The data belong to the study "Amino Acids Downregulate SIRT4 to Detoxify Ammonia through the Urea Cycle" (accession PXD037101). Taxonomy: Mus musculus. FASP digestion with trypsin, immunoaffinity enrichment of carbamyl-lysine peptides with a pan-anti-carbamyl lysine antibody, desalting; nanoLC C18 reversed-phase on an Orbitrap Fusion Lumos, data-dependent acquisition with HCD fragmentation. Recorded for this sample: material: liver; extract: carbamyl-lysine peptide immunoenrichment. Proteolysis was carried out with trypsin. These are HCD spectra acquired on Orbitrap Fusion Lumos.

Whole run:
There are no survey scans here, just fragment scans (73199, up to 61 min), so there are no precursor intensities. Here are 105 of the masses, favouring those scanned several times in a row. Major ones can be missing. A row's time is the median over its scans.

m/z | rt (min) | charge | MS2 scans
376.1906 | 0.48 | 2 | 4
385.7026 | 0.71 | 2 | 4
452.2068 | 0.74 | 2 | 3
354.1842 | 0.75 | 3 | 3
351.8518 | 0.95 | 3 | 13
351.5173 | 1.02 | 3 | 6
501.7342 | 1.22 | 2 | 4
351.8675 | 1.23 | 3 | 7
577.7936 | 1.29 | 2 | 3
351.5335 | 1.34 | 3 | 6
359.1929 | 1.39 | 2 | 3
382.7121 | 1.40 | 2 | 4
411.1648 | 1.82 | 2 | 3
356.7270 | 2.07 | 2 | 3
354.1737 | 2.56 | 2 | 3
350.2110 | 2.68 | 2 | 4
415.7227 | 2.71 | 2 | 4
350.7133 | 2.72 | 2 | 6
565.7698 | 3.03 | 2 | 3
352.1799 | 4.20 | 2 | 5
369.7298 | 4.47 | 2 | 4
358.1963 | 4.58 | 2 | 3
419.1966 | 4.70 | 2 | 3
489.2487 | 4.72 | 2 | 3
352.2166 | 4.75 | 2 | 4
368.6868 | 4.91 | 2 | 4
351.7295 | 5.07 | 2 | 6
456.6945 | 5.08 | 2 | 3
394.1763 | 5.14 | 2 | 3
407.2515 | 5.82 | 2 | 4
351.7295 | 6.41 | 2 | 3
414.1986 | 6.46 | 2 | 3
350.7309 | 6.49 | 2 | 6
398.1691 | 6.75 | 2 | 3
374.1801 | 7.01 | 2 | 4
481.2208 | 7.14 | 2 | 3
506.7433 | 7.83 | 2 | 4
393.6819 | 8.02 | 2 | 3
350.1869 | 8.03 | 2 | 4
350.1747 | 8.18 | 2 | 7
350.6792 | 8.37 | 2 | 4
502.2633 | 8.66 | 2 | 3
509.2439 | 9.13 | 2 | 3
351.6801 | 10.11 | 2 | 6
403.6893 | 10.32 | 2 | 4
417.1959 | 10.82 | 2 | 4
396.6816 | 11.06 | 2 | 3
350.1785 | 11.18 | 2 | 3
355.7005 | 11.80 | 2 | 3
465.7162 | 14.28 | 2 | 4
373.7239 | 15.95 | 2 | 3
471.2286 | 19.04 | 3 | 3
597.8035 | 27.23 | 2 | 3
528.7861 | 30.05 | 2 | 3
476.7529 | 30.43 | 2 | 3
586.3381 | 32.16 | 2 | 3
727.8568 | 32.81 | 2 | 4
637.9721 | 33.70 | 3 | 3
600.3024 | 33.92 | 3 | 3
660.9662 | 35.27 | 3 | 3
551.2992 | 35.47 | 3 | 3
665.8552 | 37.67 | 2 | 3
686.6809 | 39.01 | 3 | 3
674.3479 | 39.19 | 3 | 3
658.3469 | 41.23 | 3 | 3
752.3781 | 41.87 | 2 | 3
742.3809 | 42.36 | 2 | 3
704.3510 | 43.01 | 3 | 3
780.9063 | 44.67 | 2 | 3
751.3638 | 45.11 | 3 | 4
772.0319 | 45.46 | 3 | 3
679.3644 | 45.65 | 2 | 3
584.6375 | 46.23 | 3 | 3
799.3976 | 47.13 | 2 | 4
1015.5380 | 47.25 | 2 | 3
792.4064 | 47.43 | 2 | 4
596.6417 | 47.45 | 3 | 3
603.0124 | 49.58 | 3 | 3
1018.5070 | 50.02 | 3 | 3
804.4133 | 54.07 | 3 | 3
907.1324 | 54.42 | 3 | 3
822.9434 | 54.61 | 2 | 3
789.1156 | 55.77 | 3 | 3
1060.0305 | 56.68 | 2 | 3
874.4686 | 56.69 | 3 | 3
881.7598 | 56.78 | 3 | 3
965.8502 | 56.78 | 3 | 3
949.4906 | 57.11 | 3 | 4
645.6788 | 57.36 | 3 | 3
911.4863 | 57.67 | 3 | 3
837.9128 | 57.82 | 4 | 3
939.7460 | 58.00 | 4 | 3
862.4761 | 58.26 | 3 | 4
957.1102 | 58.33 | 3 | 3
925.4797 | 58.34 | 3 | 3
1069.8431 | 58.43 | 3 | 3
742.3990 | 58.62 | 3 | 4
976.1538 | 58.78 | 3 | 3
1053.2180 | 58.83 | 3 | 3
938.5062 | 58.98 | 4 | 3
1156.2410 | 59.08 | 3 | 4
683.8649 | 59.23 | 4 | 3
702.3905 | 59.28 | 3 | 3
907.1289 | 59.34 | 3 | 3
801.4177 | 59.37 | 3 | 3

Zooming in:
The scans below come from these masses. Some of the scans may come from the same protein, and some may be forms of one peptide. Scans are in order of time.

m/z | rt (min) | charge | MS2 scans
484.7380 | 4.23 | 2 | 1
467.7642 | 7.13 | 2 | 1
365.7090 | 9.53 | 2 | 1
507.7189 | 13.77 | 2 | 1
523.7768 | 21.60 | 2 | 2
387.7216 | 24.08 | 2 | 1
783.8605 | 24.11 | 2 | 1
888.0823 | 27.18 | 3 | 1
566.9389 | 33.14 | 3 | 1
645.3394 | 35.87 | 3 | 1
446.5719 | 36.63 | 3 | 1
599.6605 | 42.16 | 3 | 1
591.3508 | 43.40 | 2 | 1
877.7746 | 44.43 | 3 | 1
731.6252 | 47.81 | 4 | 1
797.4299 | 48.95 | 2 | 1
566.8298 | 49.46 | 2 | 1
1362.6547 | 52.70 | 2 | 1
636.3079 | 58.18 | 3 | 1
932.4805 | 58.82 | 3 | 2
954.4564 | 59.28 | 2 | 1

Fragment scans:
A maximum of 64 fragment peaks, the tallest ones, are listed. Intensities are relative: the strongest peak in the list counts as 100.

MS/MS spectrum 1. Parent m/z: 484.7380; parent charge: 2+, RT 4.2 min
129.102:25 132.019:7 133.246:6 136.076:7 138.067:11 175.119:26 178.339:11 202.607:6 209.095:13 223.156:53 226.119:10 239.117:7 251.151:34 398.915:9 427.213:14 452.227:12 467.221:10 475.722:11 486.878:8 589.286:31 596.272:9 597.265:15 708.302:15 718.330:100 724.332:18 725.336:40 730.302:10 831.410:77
Matched peaks: {"718.330": "y5", "831.410": "y6", "223.156": "a2", "251.151": "b2", "589.286": "y4", "175.119": "y1", "452.227": "y3", "136.076": "immonium Y"}
Peptide call: HLEHNYR
ID confidence: near certain, 99%

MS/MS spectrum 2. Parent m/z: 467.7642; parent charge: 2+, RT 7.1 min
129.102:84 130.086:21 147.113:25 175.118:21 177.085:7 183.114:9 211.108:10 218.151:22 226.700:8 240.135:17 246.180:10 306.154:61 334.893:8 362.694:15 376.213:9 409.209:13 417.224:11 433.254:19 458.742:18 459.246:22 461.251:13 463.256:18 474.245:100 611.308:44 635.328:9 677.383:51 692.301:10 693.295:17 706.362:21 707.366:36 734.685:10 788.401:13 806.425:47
Matched peaks: {"129.102": "y1-H2O", "677.383": "y7", "806.425": "y8", "147.113": "y1", "218.151": "y2", "459.246": "prec-NH3++", "130.086": "y1-NH3", "463.256": "y5", "240.135": "b2-H2O", "788.401": "b8", "376.213": "y4"}
Peptide call: KETLSSAAK
ID confidence: near certain, 99%

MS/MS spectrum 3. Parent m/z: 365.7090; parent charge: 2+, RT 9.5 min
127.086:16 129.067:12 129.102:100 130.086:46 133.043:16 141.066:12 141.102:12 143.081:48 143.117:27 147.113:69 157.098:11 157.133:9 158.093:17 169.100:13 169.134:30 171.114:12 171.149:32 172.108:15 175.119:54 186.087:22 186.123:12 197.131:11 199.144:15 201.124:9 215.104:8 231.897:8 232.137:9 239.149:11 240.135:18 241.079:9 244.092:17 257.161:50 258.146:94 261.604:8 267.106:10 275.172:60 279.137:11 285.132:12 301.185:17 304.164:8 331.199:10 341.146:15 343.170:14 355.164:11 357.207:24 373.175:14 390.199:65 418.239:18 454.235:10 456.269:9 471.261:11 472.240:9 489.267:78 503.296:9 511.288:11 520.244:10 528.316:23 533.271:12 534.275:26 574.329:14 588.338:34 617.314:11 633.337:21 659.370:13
Matched peaks: {"129.102": "y1-H2O", "258.146": "y2-NH3", "489.267": "y4", "147.113": "y1", "390.199": "y3", "275.172": "y2", "257.161": "y2-H2O", "143.081": "b2", "130.086": "y1-NH3", "588.338": "y5", "373.175": "y3-NH3", "659.370": "y6", "471.261": "y4-H2O", "472.240": "y4-NH3"}
Peptide call: AAVVDQK
ID confidence: near certain, 99%

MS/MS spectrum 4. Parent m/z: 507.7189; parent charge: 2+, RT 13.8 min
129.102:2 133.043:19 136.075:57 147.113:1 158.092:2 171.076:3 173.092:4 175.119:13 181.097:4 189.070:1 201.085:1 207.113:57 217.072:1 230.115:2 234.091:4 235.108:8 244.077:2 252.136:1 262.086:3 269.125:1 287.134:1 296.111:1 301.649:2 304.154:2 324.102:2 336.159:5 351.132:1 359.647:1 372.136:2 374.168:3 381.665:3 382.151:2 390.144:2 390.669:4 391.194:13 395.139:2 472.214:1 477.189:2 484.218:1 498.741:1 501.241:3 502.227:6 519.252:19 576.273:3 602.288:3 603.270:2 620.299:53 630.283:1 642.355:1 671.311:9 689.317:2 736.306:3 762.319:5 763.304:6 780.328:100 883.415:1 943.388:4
Matched peaks: {"780.328": "y6", "136.075": "immonium Y", "207.113": "a2", "620.299": "y5", "133.043": "immonium C(cam)", "519.252": "y4", "391.194": "y3", "175.119": "y1", "235.108": "b2", "763.304": "y6-NH3", "502.227": "y4-NH3", "762.319": "y6-H2O", "943.388": "y7", "390.669": "y6++", "234.091": "C[Carbamidomethyl]T-CO internal", "381.665": "y6-H2O++", "602.288": "y5-H2O", "374.168": "y3-NH3", "262.086": "C[Carbamidomethyl]T internal", "501.241": "y4-H2O", "603.270": "y5-NH3", "372.136": "C[Carbamidomethyl]TQ-H2O internal", "395.139": "b3", "390.144": "C[Carbamidomethyl]TQ internal", "324.102": "YC[Carbamidomethyl] internal", "301.649": "y5-H2O++", "158.092": "y1-NH3", "230.115": "TQ internal", "244.077": "C[Carbamidomethyl]T-H2O internal", "382.151": "y6-NH3++", "287.134": "y2-NH3"}
Peptide call: AYC[Carbamidomethyl]TQSER
ID confidence: near certain, 99%

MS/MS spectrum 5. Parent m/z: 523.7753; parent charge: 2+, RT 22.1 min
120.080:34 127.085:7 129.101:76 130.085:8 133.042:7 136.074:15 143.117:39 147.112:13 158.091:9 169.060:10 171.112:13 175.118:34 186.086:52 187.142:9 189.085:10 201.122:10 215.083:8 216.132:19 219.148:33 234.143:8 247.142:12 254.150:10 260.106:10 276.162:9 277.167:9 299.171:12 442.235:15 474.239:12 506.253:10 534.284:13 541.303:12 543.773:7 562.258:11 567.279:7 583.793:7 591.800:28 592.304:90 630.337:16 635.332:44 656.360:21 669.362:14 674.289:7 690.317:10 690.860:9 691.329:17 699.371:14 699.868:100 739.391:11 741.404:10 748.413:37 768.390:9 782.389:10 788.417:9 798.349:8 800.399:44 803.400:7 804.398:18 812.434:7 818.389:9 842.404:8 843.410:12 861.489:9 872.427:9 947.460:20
Matched peaks: {"129.101": "y1-H2O", "800.399": "y7", "120.080": "immonium F", "219.148": "a2", "947.460": "y8", "216.132": "y2-H2O", "442.235": "y4", "669.362": "y6", "147.112": "y1", "247.142": "b2", "474.239": "y8++", "541.303": "y5", "782.389": "y7-H2O", "234.143": "y2", "130.085": "y1-NH3"}
Peptide call: VFMQVHASK
ID confidence: near certain, 99%

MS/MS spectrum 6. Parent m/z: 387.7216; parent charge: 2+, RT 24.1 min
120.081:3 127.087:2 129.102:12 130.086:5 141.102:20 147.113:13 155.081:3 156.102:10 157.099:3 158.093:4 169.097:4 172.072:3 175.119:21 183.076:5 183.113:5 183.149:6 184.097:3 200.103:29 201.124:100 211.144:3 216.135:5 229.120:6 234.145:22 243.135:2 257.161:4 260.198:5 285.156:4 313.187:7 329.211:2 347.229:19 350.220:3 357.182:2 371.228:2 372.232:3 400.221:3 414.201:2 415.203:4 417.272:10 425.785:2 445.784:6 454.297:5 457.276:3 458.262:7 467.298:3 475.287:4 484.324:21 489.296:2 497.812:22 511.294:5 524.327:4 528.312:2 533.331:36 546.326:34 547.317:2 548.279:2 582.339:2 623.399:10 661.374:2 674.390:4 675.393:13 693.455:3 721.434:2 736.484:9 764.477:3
Matched peaks: {"201.124": "a2", "546.326": "y5", "234.145": "y2", "347.229": "y3", "147.113": "y1", "129.102": "y1-H2O", "458.262": "y4-NH3", "313.187": "IAQ internal", "229.120": "b2", "216.135": "y2-H2O", "130.086": "y1-NH3", "475.287": "y4", "457.276": "y4-H2O", "400.221": "AQLS internal", "528.312": "y5-H2O"}
Peptide call: DIAQLSK
ID confidence: near certain, 99%

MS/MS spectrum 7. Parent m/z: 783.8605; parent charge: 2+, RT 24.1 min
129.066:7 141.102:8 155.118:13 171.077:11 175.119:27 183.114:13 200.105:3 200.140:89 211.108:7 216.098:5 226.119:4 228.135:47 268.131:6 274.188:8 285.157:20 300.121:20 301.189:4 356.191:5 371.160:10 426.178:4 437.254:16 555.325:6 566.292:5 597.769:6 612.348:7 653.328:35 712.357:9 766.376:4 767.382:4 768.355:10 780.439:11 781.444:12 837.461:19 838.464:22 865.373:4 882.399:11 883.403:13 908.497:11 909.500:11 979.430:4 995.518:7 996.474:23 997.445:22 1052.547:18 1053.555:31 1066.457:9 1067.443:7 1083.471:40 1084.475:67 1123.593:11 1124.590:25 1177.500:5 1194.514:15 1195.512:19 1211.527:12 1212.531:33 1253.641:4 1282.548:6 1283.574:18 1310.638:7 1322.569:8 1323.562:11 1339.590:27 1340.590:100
Matched peaks: {"200.140": "a2", "228.135": "b2", "1083.471": "y9", "653.328": "y5", "1339.590": "y12", "175.119": "y1", "285.157": "b3", "1195.512": "y10-NH3 M+1", "437.254": "y3", "1194.514": "y10-NH3", "1211.527": "y10", "1323.562": "y12-NH3 M+1", "882.399": "y7", "768.355": "y6", "1066.457": "y9-NH3", "274.188": "y2", "1322.569": "y12-NH3", "211.108": "b2-NH3", "268.131": "b3-NH3", "356.191": "b4", "566.292": "y4", "865.373": "y7-NH3"}
Peptide call: NIGAQSNNDSEYVR
ID confidence: near certain, 99%

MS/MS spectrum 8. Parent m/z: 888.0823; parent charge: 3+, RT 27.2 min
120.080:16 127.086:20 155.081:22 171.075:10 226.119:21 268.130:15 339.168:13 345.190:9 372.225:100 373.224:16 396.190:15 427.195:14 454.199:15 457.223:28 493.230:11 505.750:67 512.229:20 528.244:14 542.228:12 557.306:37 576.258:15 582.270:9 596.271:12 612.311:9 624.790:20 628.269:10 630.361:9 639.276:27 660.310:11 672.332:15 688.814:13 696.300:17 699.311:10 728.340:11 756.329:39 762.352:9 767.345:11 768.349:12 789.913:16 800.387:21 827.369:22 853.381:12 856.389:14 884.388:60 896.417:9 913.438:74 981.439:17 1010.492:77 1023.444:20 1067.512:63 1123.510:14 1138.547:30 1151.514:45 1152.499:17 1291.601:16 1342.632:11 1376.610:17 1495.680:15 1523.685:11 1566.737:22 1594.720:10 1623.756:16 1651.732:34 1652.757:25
Matched peaks: {"1651.732": "y13-NH3", "120.080": "immonium F", "1342.632": "b13", "660.310": "y10++"}
Peptide call: VFGTGYPSLATM[Oxidation]TVSDWYEQHQK via the M+1 peak
ID confidence: long shot, 15%
Not ruled out: VFGTGYP[Oxidation]SLATMTVSDWYEQHQK via the M+1 peak (long shot, 15%); SIGQGDSGGPLVC[Carbamidomethyl]DSVAHGIASSYEAK (long shot, 10%); something unlisted (toss-up, 60%)

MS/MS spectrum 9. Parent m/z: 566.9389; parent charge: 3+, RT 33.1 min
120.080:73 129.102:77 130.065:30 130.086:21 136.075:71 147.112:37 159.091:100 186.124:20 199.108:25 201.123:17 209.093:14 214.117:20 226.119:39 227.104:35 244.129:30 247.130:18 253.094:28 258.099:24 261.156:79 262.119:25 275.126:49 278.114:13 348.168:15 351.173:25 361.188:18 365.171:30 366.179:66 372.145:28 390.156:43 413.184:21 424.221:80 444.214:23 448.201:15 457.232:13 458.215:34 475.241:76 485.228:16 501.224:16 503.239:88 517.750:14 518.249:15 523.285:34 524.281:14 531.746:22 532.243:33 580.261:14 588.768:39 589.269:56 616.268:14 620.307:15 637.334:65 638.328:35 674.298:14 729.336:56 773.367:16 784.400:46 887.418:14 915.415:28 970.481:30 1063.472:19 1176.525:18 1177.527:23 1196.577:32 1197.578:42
Matched peaks: {"159.091": "immonium W", "503.239": "b4", "424.221": "y3", "261.156": "y2", "129.102": "y1-H2O", "475.241": "a4", "120.080": "immonium F", "136.075": "immonium Y", "366.179": "b3", "637.334": "y5", "729.336": "b6", "589.269": "b9++ M+1", "275.126": "HH internal", "784.400": "y6", "390.156": "DHH internal", "1197.578": "y9 M+1", "588.768": "b9++", "147.112": "y1", "227.104": "PE internal", "523.285": "y4", "458.215": "b7++", "1196.577": "y9", "244.129": "y2-NH3", "970.481": "y7", "365.171": "b6++", "915.415": "b7", "253.094": "DH internal", "199.108": "PE-CO internal", "262.119": "FN internal", "1177.527": "b9 M+1", "531.746": "b8++", "413.184": "PEW internal", "130.086": "y1-NH3", "186.124": "NV-CO internal", "214.117": "NV internal", "247.130": "HH-CO internal", "1176.525": "b9", "361.188": "FNV internal", "201.123": "a2", "485.228": "b4-H2O", "773.367": "PEWFNV internal", "501.224": "HHPE internal", "448.201": "WFN internal", "620.307": "y5-NH3", "348.168": "b3-H2O", "209.093": "PE-H2O internal", "674.298": "PEWFN internal", "580.261": "b9-NH3++", "887.418": "a7", "278.114": "YN internal"}
Peptide call: LDHHPEWFNVYNK
ID confidence: near certain, 99%

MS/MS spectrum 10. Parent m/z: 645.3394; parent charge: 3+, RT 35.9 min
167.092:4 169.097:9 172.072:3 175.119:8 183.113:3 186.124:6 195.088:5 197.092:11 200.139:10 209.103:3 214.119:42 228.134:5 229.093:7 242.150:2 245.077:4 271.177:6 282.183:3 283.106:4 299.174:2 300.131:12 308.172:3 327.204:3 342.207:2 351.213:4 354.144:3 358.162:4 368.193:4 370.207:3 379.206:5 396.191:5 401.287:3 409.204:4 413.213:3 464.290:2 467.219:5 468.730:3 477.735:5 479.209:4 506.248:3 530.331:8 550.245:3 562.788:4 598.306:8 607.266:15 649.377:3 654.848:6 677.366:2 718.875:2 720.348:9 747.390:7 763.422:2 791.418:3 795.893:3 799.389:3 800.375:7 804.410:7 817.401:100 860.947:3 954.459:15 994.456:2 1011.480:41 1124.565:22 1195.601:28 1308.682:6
Matched peaks: {"817.401": "y8", "214.119": "b2", "1011.480": "y10", "1195.601": "y12", "1124.565": "y11", "954.459": "y9", "607.266": "y6", "300.131": "NGGA internal", "197.092": "b2-NH3", "200.139": "NI-CO internal", "720.348": "y7", "175.119": "y1", "598.306": "y12++", "800.375": "y8-NH3", "229.093": "NGG internal", "804.410": "y17++", "747.390": "y16++", "1308.682": "y13", "186.124": "a2", "654.848": "y13++", "228.134": "NI internal", "477.735": "y9++", "195.088": "GH internal", "479.209": "y4", "409.204": "y8++", "167.092": "GH-CO internal", "562.788": "y11++", "468.730": "y9-H2O++", "308.172": "LGH internal", "506.248": "y10++", "799.389": "y8-H2O", "550.245": "y5", "172.072": "NG internal", "795.893": "y17-NH3++", "327.204": "b3", "791.418": "b18-H2O++", "860.947": "y18++", "718.875": "y15++", "299.174": "GGAI internal", "763.422": "b17-NH3++", "242.150": "GAI internal", "994.456": "y10-NH3"}
Peptide call: VNINGGAIALGHPLGASGC[Carbamidomethyl]R
ID confidence: near certain, 99%

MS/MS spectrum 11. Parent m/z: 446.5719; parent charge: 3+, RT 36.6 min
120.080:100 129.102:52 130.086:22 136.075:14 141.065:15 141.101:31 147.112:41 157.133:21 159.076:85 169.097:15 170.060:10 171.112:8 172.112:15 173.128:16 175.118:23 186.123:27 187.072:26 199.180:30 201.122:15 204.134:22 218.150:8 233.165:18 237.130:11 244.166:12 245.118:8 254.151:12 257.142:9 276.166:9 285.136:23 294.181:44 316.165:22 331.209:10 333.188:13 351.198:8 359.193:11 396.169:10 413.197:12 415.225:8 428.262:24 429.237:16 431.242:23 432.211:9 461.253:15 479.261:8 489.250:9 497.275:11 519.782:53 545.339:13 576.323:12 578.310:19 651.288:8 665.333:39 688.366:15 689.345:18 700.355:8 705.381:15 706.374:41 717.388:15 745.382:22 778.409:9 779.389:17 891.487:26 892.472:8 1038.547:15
Matched peaks: {"120.080": "immonium F", "159.076": "a2", "519.782": "y7++", "129.102": "y1-H2O", "294.181": "y2", "706.374": "y5", "147.112": "y1", "891.487": "y6", "187.072": "b2", "431.242": "y3", "285.136": "FH internal", "130.086": "y1-NH3", "578.310": "y4", "689.345": "y5-NH3", "1038.547": "y7", "461.253": "FK[Carbamidomethyl]Q internal", "576.323": "y8++", "413.197": "QFH internal", "257.142": "FH-CO internal"}
Peptide call: DAIFK[Carbamidomethyl]QFHFK
ID confidence: very likely, 90%

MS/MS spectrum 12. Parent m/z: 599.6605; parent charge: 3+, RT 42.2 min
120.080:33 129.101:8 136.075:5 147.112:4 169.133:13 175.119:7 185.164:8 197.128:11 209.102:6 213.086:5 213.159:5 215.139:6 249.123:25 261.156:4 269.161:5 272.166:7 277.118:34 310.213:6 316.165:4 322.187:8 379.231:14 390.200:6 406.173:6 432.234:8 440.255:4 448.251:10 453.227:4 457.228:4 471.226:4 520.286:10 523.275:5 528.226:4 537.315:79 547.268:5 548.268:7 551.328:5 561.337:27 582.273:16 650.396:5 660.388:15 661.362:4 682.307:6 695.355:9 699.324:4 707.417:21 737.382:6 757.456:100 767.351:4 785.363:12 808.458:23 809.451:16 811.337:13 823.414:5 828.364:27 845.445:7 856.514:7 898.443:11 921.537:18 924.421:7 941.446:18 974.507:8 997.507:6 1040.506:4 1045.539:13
Matched peaks: {"757.456": "y7", "120.080": "immonium F", "828.364": "b7", "561.337": "y5", "941.446": "b8", "379.231": "y7++", "811.337": "b7-NH3", "448.251": "y4", "322.187": "y6-NH3++", "924.421": "b8-NH3", "272.166": "y5-H2O++", "856.514": "y8", "175.119": "y1", "406.173": "b7-NH3++", "310.213": "IVP internal", "471.226": "b8++", "699.324": "b6", "528.226": "b5", "1040.506": "b9"}
Peptide call: AGHFDK[Carbamyl]EIVPVLVSSR
ID confidence: very likely, 90%

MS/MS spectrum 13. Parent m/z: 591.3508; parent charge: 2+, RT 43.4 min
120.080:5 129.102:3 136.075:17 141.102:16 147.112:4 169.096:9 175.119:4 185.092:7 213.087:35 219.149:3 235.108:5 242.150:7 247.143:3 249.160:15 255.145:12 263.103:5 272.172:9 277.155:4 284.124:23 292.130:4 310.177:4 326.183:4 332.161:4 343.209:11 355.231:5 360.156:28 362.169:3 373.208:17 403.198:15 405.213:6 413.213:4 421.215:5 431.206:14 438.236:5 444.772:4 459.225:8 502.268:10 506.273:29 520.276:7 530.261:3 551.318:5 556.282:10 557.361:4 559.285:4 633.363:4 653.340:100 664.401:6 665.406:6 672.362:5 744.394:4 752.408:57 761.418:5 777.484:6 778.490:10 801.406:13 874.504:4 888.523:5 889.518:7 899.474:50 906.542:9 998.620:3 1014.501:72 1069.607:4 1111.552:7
Matched peaks: {"136.075": "immonium Y", "249.160": "a2", "405.213": "b3", "777.484": "y6", "664.401": "y5", "551.318": "y4", "438.236": "y3", "888.523": "y7-NH3", "147.112": "y1", "310.177": "y2", "277.155": "b2", "129.102": "y1-H2O"}
Peptide call: LYQLLIQYK
ID confidence: very likely, 90%
Probable co-eluting peptide: APDFVFYAPR, charge 2, m/z 591.80; its peaks: b2 169.096, y1 175.119, y2 272.172, b3 284.124, y3 343.209, y4 506.273, b5 530.261, y5 653.340, y6 752.408, y7 899.474, y8 1014.501, y9 1111.552

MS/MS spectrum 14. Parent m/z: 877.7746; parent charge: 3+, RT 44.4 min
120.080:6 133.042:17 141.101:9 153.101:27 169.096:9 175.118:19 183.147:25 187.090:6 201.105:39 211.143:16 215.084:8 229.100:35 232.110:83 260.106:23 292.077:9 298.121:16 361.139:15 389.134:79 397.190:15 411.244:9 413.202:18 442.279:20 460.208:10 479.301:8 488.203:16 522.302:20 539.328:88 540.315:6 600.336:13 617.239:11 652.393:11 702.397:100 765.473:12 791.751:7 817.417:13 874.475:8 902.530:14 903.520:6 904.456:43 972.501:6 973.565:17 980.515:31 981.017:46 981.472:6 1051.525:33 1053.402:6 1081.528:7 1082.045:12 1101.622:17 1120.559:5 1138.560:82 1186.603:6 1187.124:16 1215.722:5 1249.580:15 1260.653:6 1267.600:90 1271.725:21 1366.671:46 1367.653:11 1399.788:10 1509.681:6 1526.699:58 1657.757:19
Matched peaks: {"232.110": "a2", "981.017": "y17++ M+1", "980.515": "y17++", "260.106": "b2", "1271.725": "y11", "175.118": "y1", "413.202": "PLSD internal", "133.042": "a1", "973.565": "y8", "1101.622": "y9", "902.530": "y7", "765.473": "y6", "652.393": "y5", "1399.788": "y12", "411.244": "y3", "874.475": "y15++", "1081.528": "y19++", "981.472": "b18-H2O++", "120.080": "immonium F", "1186.603": "y21++"}
Peptide call: C[Carbamidomethyl]VPLSDPDSNFQGLQAHLLQHVR
ID confidence: near certain, 99%

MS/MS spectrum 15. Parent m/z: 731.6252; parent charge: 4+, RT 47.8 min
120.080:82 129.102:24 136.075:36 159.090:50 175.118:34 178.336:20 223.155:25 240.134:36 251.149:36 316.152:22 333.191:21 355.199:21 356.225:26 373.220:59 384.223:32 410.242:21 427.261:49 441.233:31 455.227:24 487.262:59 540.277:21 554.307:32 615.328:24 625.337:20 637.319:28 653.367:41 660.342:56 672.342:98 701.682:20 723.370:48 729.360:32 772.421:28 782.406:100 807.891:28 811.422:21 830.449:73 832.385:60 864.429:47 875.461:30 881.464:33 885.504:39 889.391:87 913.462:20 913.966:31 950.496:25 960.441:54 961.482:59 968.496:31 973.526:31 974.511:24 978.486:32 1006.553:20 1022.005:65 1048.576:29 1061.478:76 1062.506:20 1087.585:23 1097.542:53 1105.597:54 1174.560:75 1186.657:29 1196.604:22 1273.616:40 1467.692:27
Matched peaks: {"782.406": "b7", "672.342": "y6", "889.391": "y8", "120.080": "b2-H2O++", "1061.478": "y10", "1174.560": "y11", "1022.005": "y19++", "832.385": "y7", "487.262": "y4", "373.220": "y3", "960.441": "y9", "1097.542": "b10", "427.261": "b4", "864.429": "y16++", "653.367": "b6", "1273.616": "y12", "240.134": "b2-NH3", "175.118": "y1", "881.464": "b8", "978.486": "y18++", "973.526": "b18-H2O++", "968.496": "b9", "913.966": "y17++", "441.233": "b8++", "875.461": "b16++", "807.891": "y15++", "637.319": "y12++", "1467.692": "y14", "356.225": "b3", "950.496": "b9-H2O", "615.328": "y5", "1196.604": "b11", "410.242": "b4-NH3", "540.277": "b10-H2O++"}
Peptide call: AK[Carbamidomethyl]VAPEEVSEVIFGHVLTAGC[Carbamidomethyl]GQNPTR
ID confidence: likely, 65%
Not ruled out: [Carbamidomethyl]-AKVAPEEVSEVIFGHVLTAGC[Carbamidomethyl]GQNPTR (long shot, 10%); something unlisted (long shot, 25%)
The doubt is over which residue is modified.

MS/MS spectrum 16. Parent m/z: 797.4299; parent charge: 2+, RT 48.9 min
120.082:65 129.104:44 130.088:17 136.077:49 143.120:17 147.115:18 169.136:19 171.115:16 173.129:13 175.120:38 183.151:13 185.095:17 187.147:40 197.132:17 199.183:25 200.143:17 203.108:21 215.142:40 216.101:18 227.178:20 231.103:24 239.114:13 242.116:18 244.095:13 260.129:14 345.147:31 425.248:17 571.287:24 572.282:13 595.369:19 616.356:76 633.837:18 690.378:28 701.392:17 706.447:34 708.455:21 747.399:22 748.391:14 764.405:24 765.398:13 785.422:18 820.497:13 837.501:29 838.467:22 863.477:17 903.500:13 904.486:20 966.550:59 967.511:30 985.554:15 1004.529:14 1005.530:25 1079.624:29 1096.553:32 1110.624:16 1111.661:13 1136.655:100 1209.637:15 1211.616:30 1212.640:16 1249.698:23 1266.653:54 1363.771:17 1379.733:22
Matched peaks: {"1136.655": "y10", "616.356": "y11-H2O++", "966.550": "y8", "175.120": "y1", "345.147": "b3", "837.501": "y7", "1079.624": "y9", "231.103": "b2", "203.108": "a2", "708.455": "y6", "595.369": "y5", "1363.771": "y12", "701.392": "b13-H2O++"}
Peptide call: TENLGLEELAHVLR
ID confidence: near certain, 99%

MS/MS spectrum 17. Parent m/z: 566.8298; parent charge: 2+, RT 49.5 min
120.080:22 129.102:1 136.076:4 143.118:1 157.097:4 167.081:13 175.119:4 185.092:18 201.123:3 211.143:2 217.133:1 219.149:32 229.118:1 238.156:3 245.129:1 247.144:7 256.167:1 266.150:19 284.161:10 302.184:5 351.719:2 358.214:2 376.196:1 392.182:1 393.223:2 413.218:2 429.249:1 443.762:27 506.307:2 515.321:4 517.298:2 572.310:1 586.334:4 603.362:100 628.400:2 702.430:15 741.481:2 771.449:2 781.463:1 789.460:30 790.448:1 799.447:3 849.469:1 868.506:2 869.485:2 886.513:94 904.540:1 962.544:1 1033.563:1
Matched peaks: {"603.362": "y5", "886.513": "y8", "219.149": "a2", "789.460": "y7", "443.762": "y8++", "120.080": "immonium F", "266.150": "PSV-H2O internal", "185.092": "PS internal", "702.430": "y6", "167.081": "PS-H2O internal", "284.161": "PSV internal", "247.144": "b2", "302.184": "y5++", "157.097": "PS-CO internal", "586.334": "y5-NH3", "175.119": "y1", "351.719": "y6++", "506.307": "y4", "393.223": "y3", "517.298": "y9++", "869.485": "b8-H2O", "413.218": "b4-H2O", "868.506": "y8-H2O", "358.214": "PLF internal", "771.449": "y7-H2O", "211.143": "PL internal", "245.129": "FP internal", "429.249": "PLFA internal", "217.133": "FP-CO internal", "376.196": "y3-NH3"}
Peptide call: VFPSVPLFAR
ID confidence: near certain, 99%

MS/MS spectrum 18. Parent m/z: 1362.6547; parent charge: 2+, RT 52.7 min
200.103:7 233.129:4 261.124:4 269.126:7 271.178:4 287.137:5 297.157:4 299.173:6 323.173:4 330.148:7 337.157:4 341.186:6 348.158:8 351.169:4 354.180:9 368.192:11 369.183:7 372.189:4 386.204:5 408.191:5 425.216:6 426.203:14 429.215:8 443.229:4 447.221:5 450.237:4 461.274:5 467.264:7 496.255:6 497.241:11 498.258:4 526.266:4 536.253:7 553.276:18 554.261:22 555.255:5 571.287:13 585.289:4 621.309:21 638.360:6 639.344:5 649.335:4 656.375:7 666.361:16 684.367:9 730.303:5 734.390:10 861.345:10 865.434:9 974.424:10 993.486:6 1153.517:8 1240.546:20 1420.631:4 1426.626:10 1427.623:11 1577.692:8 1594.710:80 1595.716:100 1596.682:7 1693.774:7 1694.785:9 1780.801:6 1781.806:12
Matched peaks: {"1595.716": "y14 M+1", "1594.710": "y14", "554.261": "b7-NH3", "621.309": "y6", "1240.546": "y11", "553.276": "b7-H2O", "666.361": "b8-H2O", "426.203": "b5-NH3", "571.287": "b7", "1781.806": "y16 M+1", "497.241": "b6-NH3", "368.192": "b4-H2O", "1427.623": "y12 M+1", "1426.626": "y12", "734.390": "y7", "684.367": "b8", "865.434": "y8", "1694.785": "y15 M+1", "1153.517": "y10", "348.158": "PYS internal", "1577.692": "y14-NH3", "656.375": "a8", "1693.774": "y15", "269.126": "b3-H2O", "200.103": "b2", "369.183": "b4-NH3", "330.148": "PYS-H2O internal", "993.486": "y9", "299.173": "GAGI internal", "1780.801": "y16", "496.255": "b6-H2O", "425.216": "b5-H2O", "461.274": "y5", "447.221": "PYSV internal", "730.303": "PAWSC[Carbamidomethyl]Q internal", "287.137": "b3", "386.204": "b4", "233.129": "PY-CO internal", "443.229": "b5", "261.124": "PY internal"}
Peptide call: QASVGAGIPYSVPAWSC[Carbamidomethyl]QMIC[Carbamidomethyl]GSGLK
ID confidence: near certain, 99%

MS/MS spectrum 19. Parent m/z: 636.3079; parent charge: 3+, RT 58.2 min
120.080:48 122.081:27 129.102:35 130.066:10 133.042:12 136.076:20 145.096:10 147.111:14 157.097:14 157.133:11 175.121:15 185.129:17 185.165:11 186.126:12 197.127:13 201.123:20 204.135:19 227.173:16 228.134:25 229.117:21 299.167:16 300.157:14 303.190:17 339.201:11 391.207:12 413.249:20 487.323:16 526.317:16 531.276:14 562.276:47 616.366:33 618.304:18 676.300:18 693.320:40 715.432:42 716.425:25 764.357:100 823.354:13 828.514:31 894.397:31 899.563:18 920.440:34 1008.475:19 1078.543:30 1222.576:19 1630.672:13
Matched peaks: {"764.357": "y6", "562.276": "y4", "693.320": "y5", "129.102": "a2", "920.440": "y8", "228.134": "b3", "676.300": "y5-NH3", "299.167": "b4", "175.121": "y1", "157.097": "b2", "133.042": "immonium C(cam)"}
Peptide call: GVAALC[Carbamidomethyl]IGGGMGVAMC[Carbamidomethyl]VQR
ID confidence: very likely, 90%

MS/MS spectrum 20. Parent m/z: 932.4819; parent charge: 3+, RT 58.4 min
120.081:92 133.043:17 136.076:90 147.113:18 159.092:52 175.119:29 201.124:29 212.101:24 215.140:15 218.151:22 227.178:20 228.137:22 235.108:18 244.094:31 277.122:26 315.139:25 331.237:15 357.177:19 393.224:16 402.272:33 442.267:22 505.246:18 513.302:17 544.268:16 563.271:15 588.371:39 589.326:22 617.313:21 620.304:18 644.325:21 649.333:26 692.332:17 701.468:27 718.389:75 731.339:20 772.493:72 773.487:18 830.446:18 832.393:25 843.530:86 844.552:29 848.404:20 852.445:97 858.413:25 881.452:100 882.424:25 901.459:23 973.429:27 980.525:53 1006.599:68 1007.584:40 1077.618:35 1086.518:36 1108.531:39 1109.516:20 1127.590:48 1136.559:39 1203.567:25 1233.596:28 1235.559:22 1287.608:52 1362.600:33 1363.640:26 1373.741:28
Matched peaks: {"120.081": "immonium F", "136.076": "immonium Y", "843.530": "y9", "772.493": "y8", "1006.599": "y10", "159.092": "immonium W", "588.371": "y6", "1086.518": "b10", "1077.618": "y11", "1362.600": "b12", "402.272": "y4", "201.124": "y2-NH3", "1233.596": "b11", "973.429": "b9", "701.468": "y7", "315.139": "b3", "858.413": "b8", "218.151": "y2", "357.177": "EIN internal", "147.113": "y1", "331.237": "y3"}
Peptide call: AGWSLEDVDLFEINEAYAALSVAIAK
ID confidence: very likely, 90%

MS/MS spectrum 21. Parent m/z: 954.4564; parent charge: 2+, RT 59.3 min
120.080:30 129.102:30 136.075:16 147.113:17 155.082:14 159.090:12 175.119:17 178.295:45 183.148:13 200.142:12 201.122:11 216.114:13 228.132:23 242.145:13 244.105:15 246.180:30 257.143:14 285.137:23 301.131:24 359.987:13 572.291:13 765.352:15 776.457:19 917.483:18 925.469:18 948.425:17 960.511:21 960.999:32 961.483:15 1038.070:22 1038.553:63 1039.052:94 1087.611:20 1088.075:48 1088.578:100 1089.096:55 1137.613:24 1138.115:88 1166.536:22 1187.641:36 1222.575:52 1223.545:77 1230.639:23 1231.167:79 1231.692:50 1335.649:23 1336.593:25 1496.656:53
Relative to scan 19, this peptide measures about 1.00 Da heavier. Recurring here: scan 19's b3 and y1. Shifted by that mass: that scan's y6 to 765.352.
Matched peaks: {"1223.545": "y12", "1496.656": "y14", "129.102": "a2", "1336.593": "y13", "228.132": "b3", "1166.536": "y11", "175.119": "y1", "765.352": "y6", "572.291": "b6", "200.142": "a3"}
Peptide call: GVAALC[Carbamidomethyl]IGGGMGVAMC[Carbamidomethyl]VQ[Deamidated]R
ID confidence: likely, 65%
Not ruled out: something unlisted (long shot, 35%)

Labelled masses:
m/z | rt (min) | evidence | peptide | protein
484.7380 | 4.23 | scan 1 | HLEHNYR | Lpgat1
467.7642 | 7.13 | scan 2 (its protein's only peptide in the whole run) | KETLSSAAK | Eml4 (rests on one peptide)
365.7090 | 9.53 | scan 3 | AAVVDQK | Rpusd3
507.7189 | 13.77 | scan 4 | AYC[Carbamidomethyl]TQSER | H6pd
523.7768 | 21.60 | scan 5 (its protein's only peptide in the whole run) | VFMQVHASK | Slc25a23 (rests on one peptide)
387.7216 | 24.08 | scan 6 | DIAQLSK | Rmdn1
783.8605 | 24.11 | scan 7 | NIGAQSNNDSEYVR | Cyp4v2
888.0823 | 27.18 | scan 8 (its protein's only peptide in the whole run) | VFGTGYPSLATM[Oxidation]TVSDWYEQHQK via the M+1 peak (only a guess) | Igbp1, if the peptide is right (rests on one peptide)
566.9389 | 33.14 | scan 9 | LDHHPEWFNVYNK | Pcbd1
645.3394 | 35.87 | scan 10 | VNINGGAIALGHPLGASGC[Carbamidomethyl]R | a variant or close relative of Acat2
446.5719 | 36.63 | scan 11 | DAIFK[Carbamidomethyl]QFHFK | Pcbd1
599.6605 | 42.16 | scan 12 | AGHFDK[Carbamyl]EIVPVLVSSR | Acat2
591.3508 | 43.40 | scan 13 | LYQLLIQYK | Rmdn1
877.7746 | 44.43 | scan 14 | C[Carbamidomethyl]VPLSDPDSNFQGLQAHLLQHVR | H6pd
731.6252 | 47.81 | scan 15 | AK[Carbamidomethyl]VAPEEVSEVIFGHVLTAGC[Carbamidomethyl]GQNPTR (uncertain) | Acat2, if the peptide is right
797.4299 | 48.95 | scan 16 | TENLGLEELAHVLR | Rpusd3
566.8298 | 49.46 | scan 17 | VFPSVPLFAR | Cyp4v2
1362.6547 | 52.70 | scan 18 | QASVGAGIPYSVPAWSC[Carbamidomethyl]QMIC[Carbamidomethyl]GSGLK | Acat2
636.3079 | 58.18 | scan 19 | GVAALC[Carbamidomethyl]IGGGMGVAMC[Carbamidomethyl]VQR | Acat2
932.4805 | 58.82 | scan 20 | AGWSLEDVDLFEINEAYAALSVAIAK | a variant or close relative of Acat2
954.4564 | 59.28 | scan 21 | GVAALC[Carbamidomethyl]IGGGMGVAMC[Carbamidomethyl]VQ[Deamidated]R (uncertain) | Acat2, if the peptide is right

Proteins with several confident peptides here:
- Scans 3 and 16: 2 peptides of Mitochondrial mRNA pseudouridine synthase Rpusd3 (Rpusd3, Q14AI6). These scans cover residues 60-80 of its 344 residues.
- Scans 4 and 14: 2 peptides of GDH/6PGL endoplasmic bifunctional protein (H6pd, Q8CFX1). These scans cover residues 374-381 and 621-643 of its 789 residues.
- Scans 6 and 13: 2 peptides of Regulator of microtubule dynamics protein 1 (Rmdn1, Q9DCV4). These scans cover residues 97-105 and 122-128 of its 305 residues.
- Scans 7 and 17: 2 peptides of Cytochrome P450 4V2 (Cyp4v2, Q9DBW0). These scans cover residues 208-221 and 391-400 of its 525 residues.
- Scans 9 and 11: 2 peptides of Pterin-4-alpha-carbinolamine dehydratase (Pcbd1, P61458). These scans cover residues 32-41 and 60-72 of its 104 residues.
- Scans 10, 12, 18, 19 and 20: 5 peptides of Acetyl-CoA acetyltransferase, cytosolic (Acat2, Q8CAY6) or of its close relatives. Scans 15 and 21 may belong here too.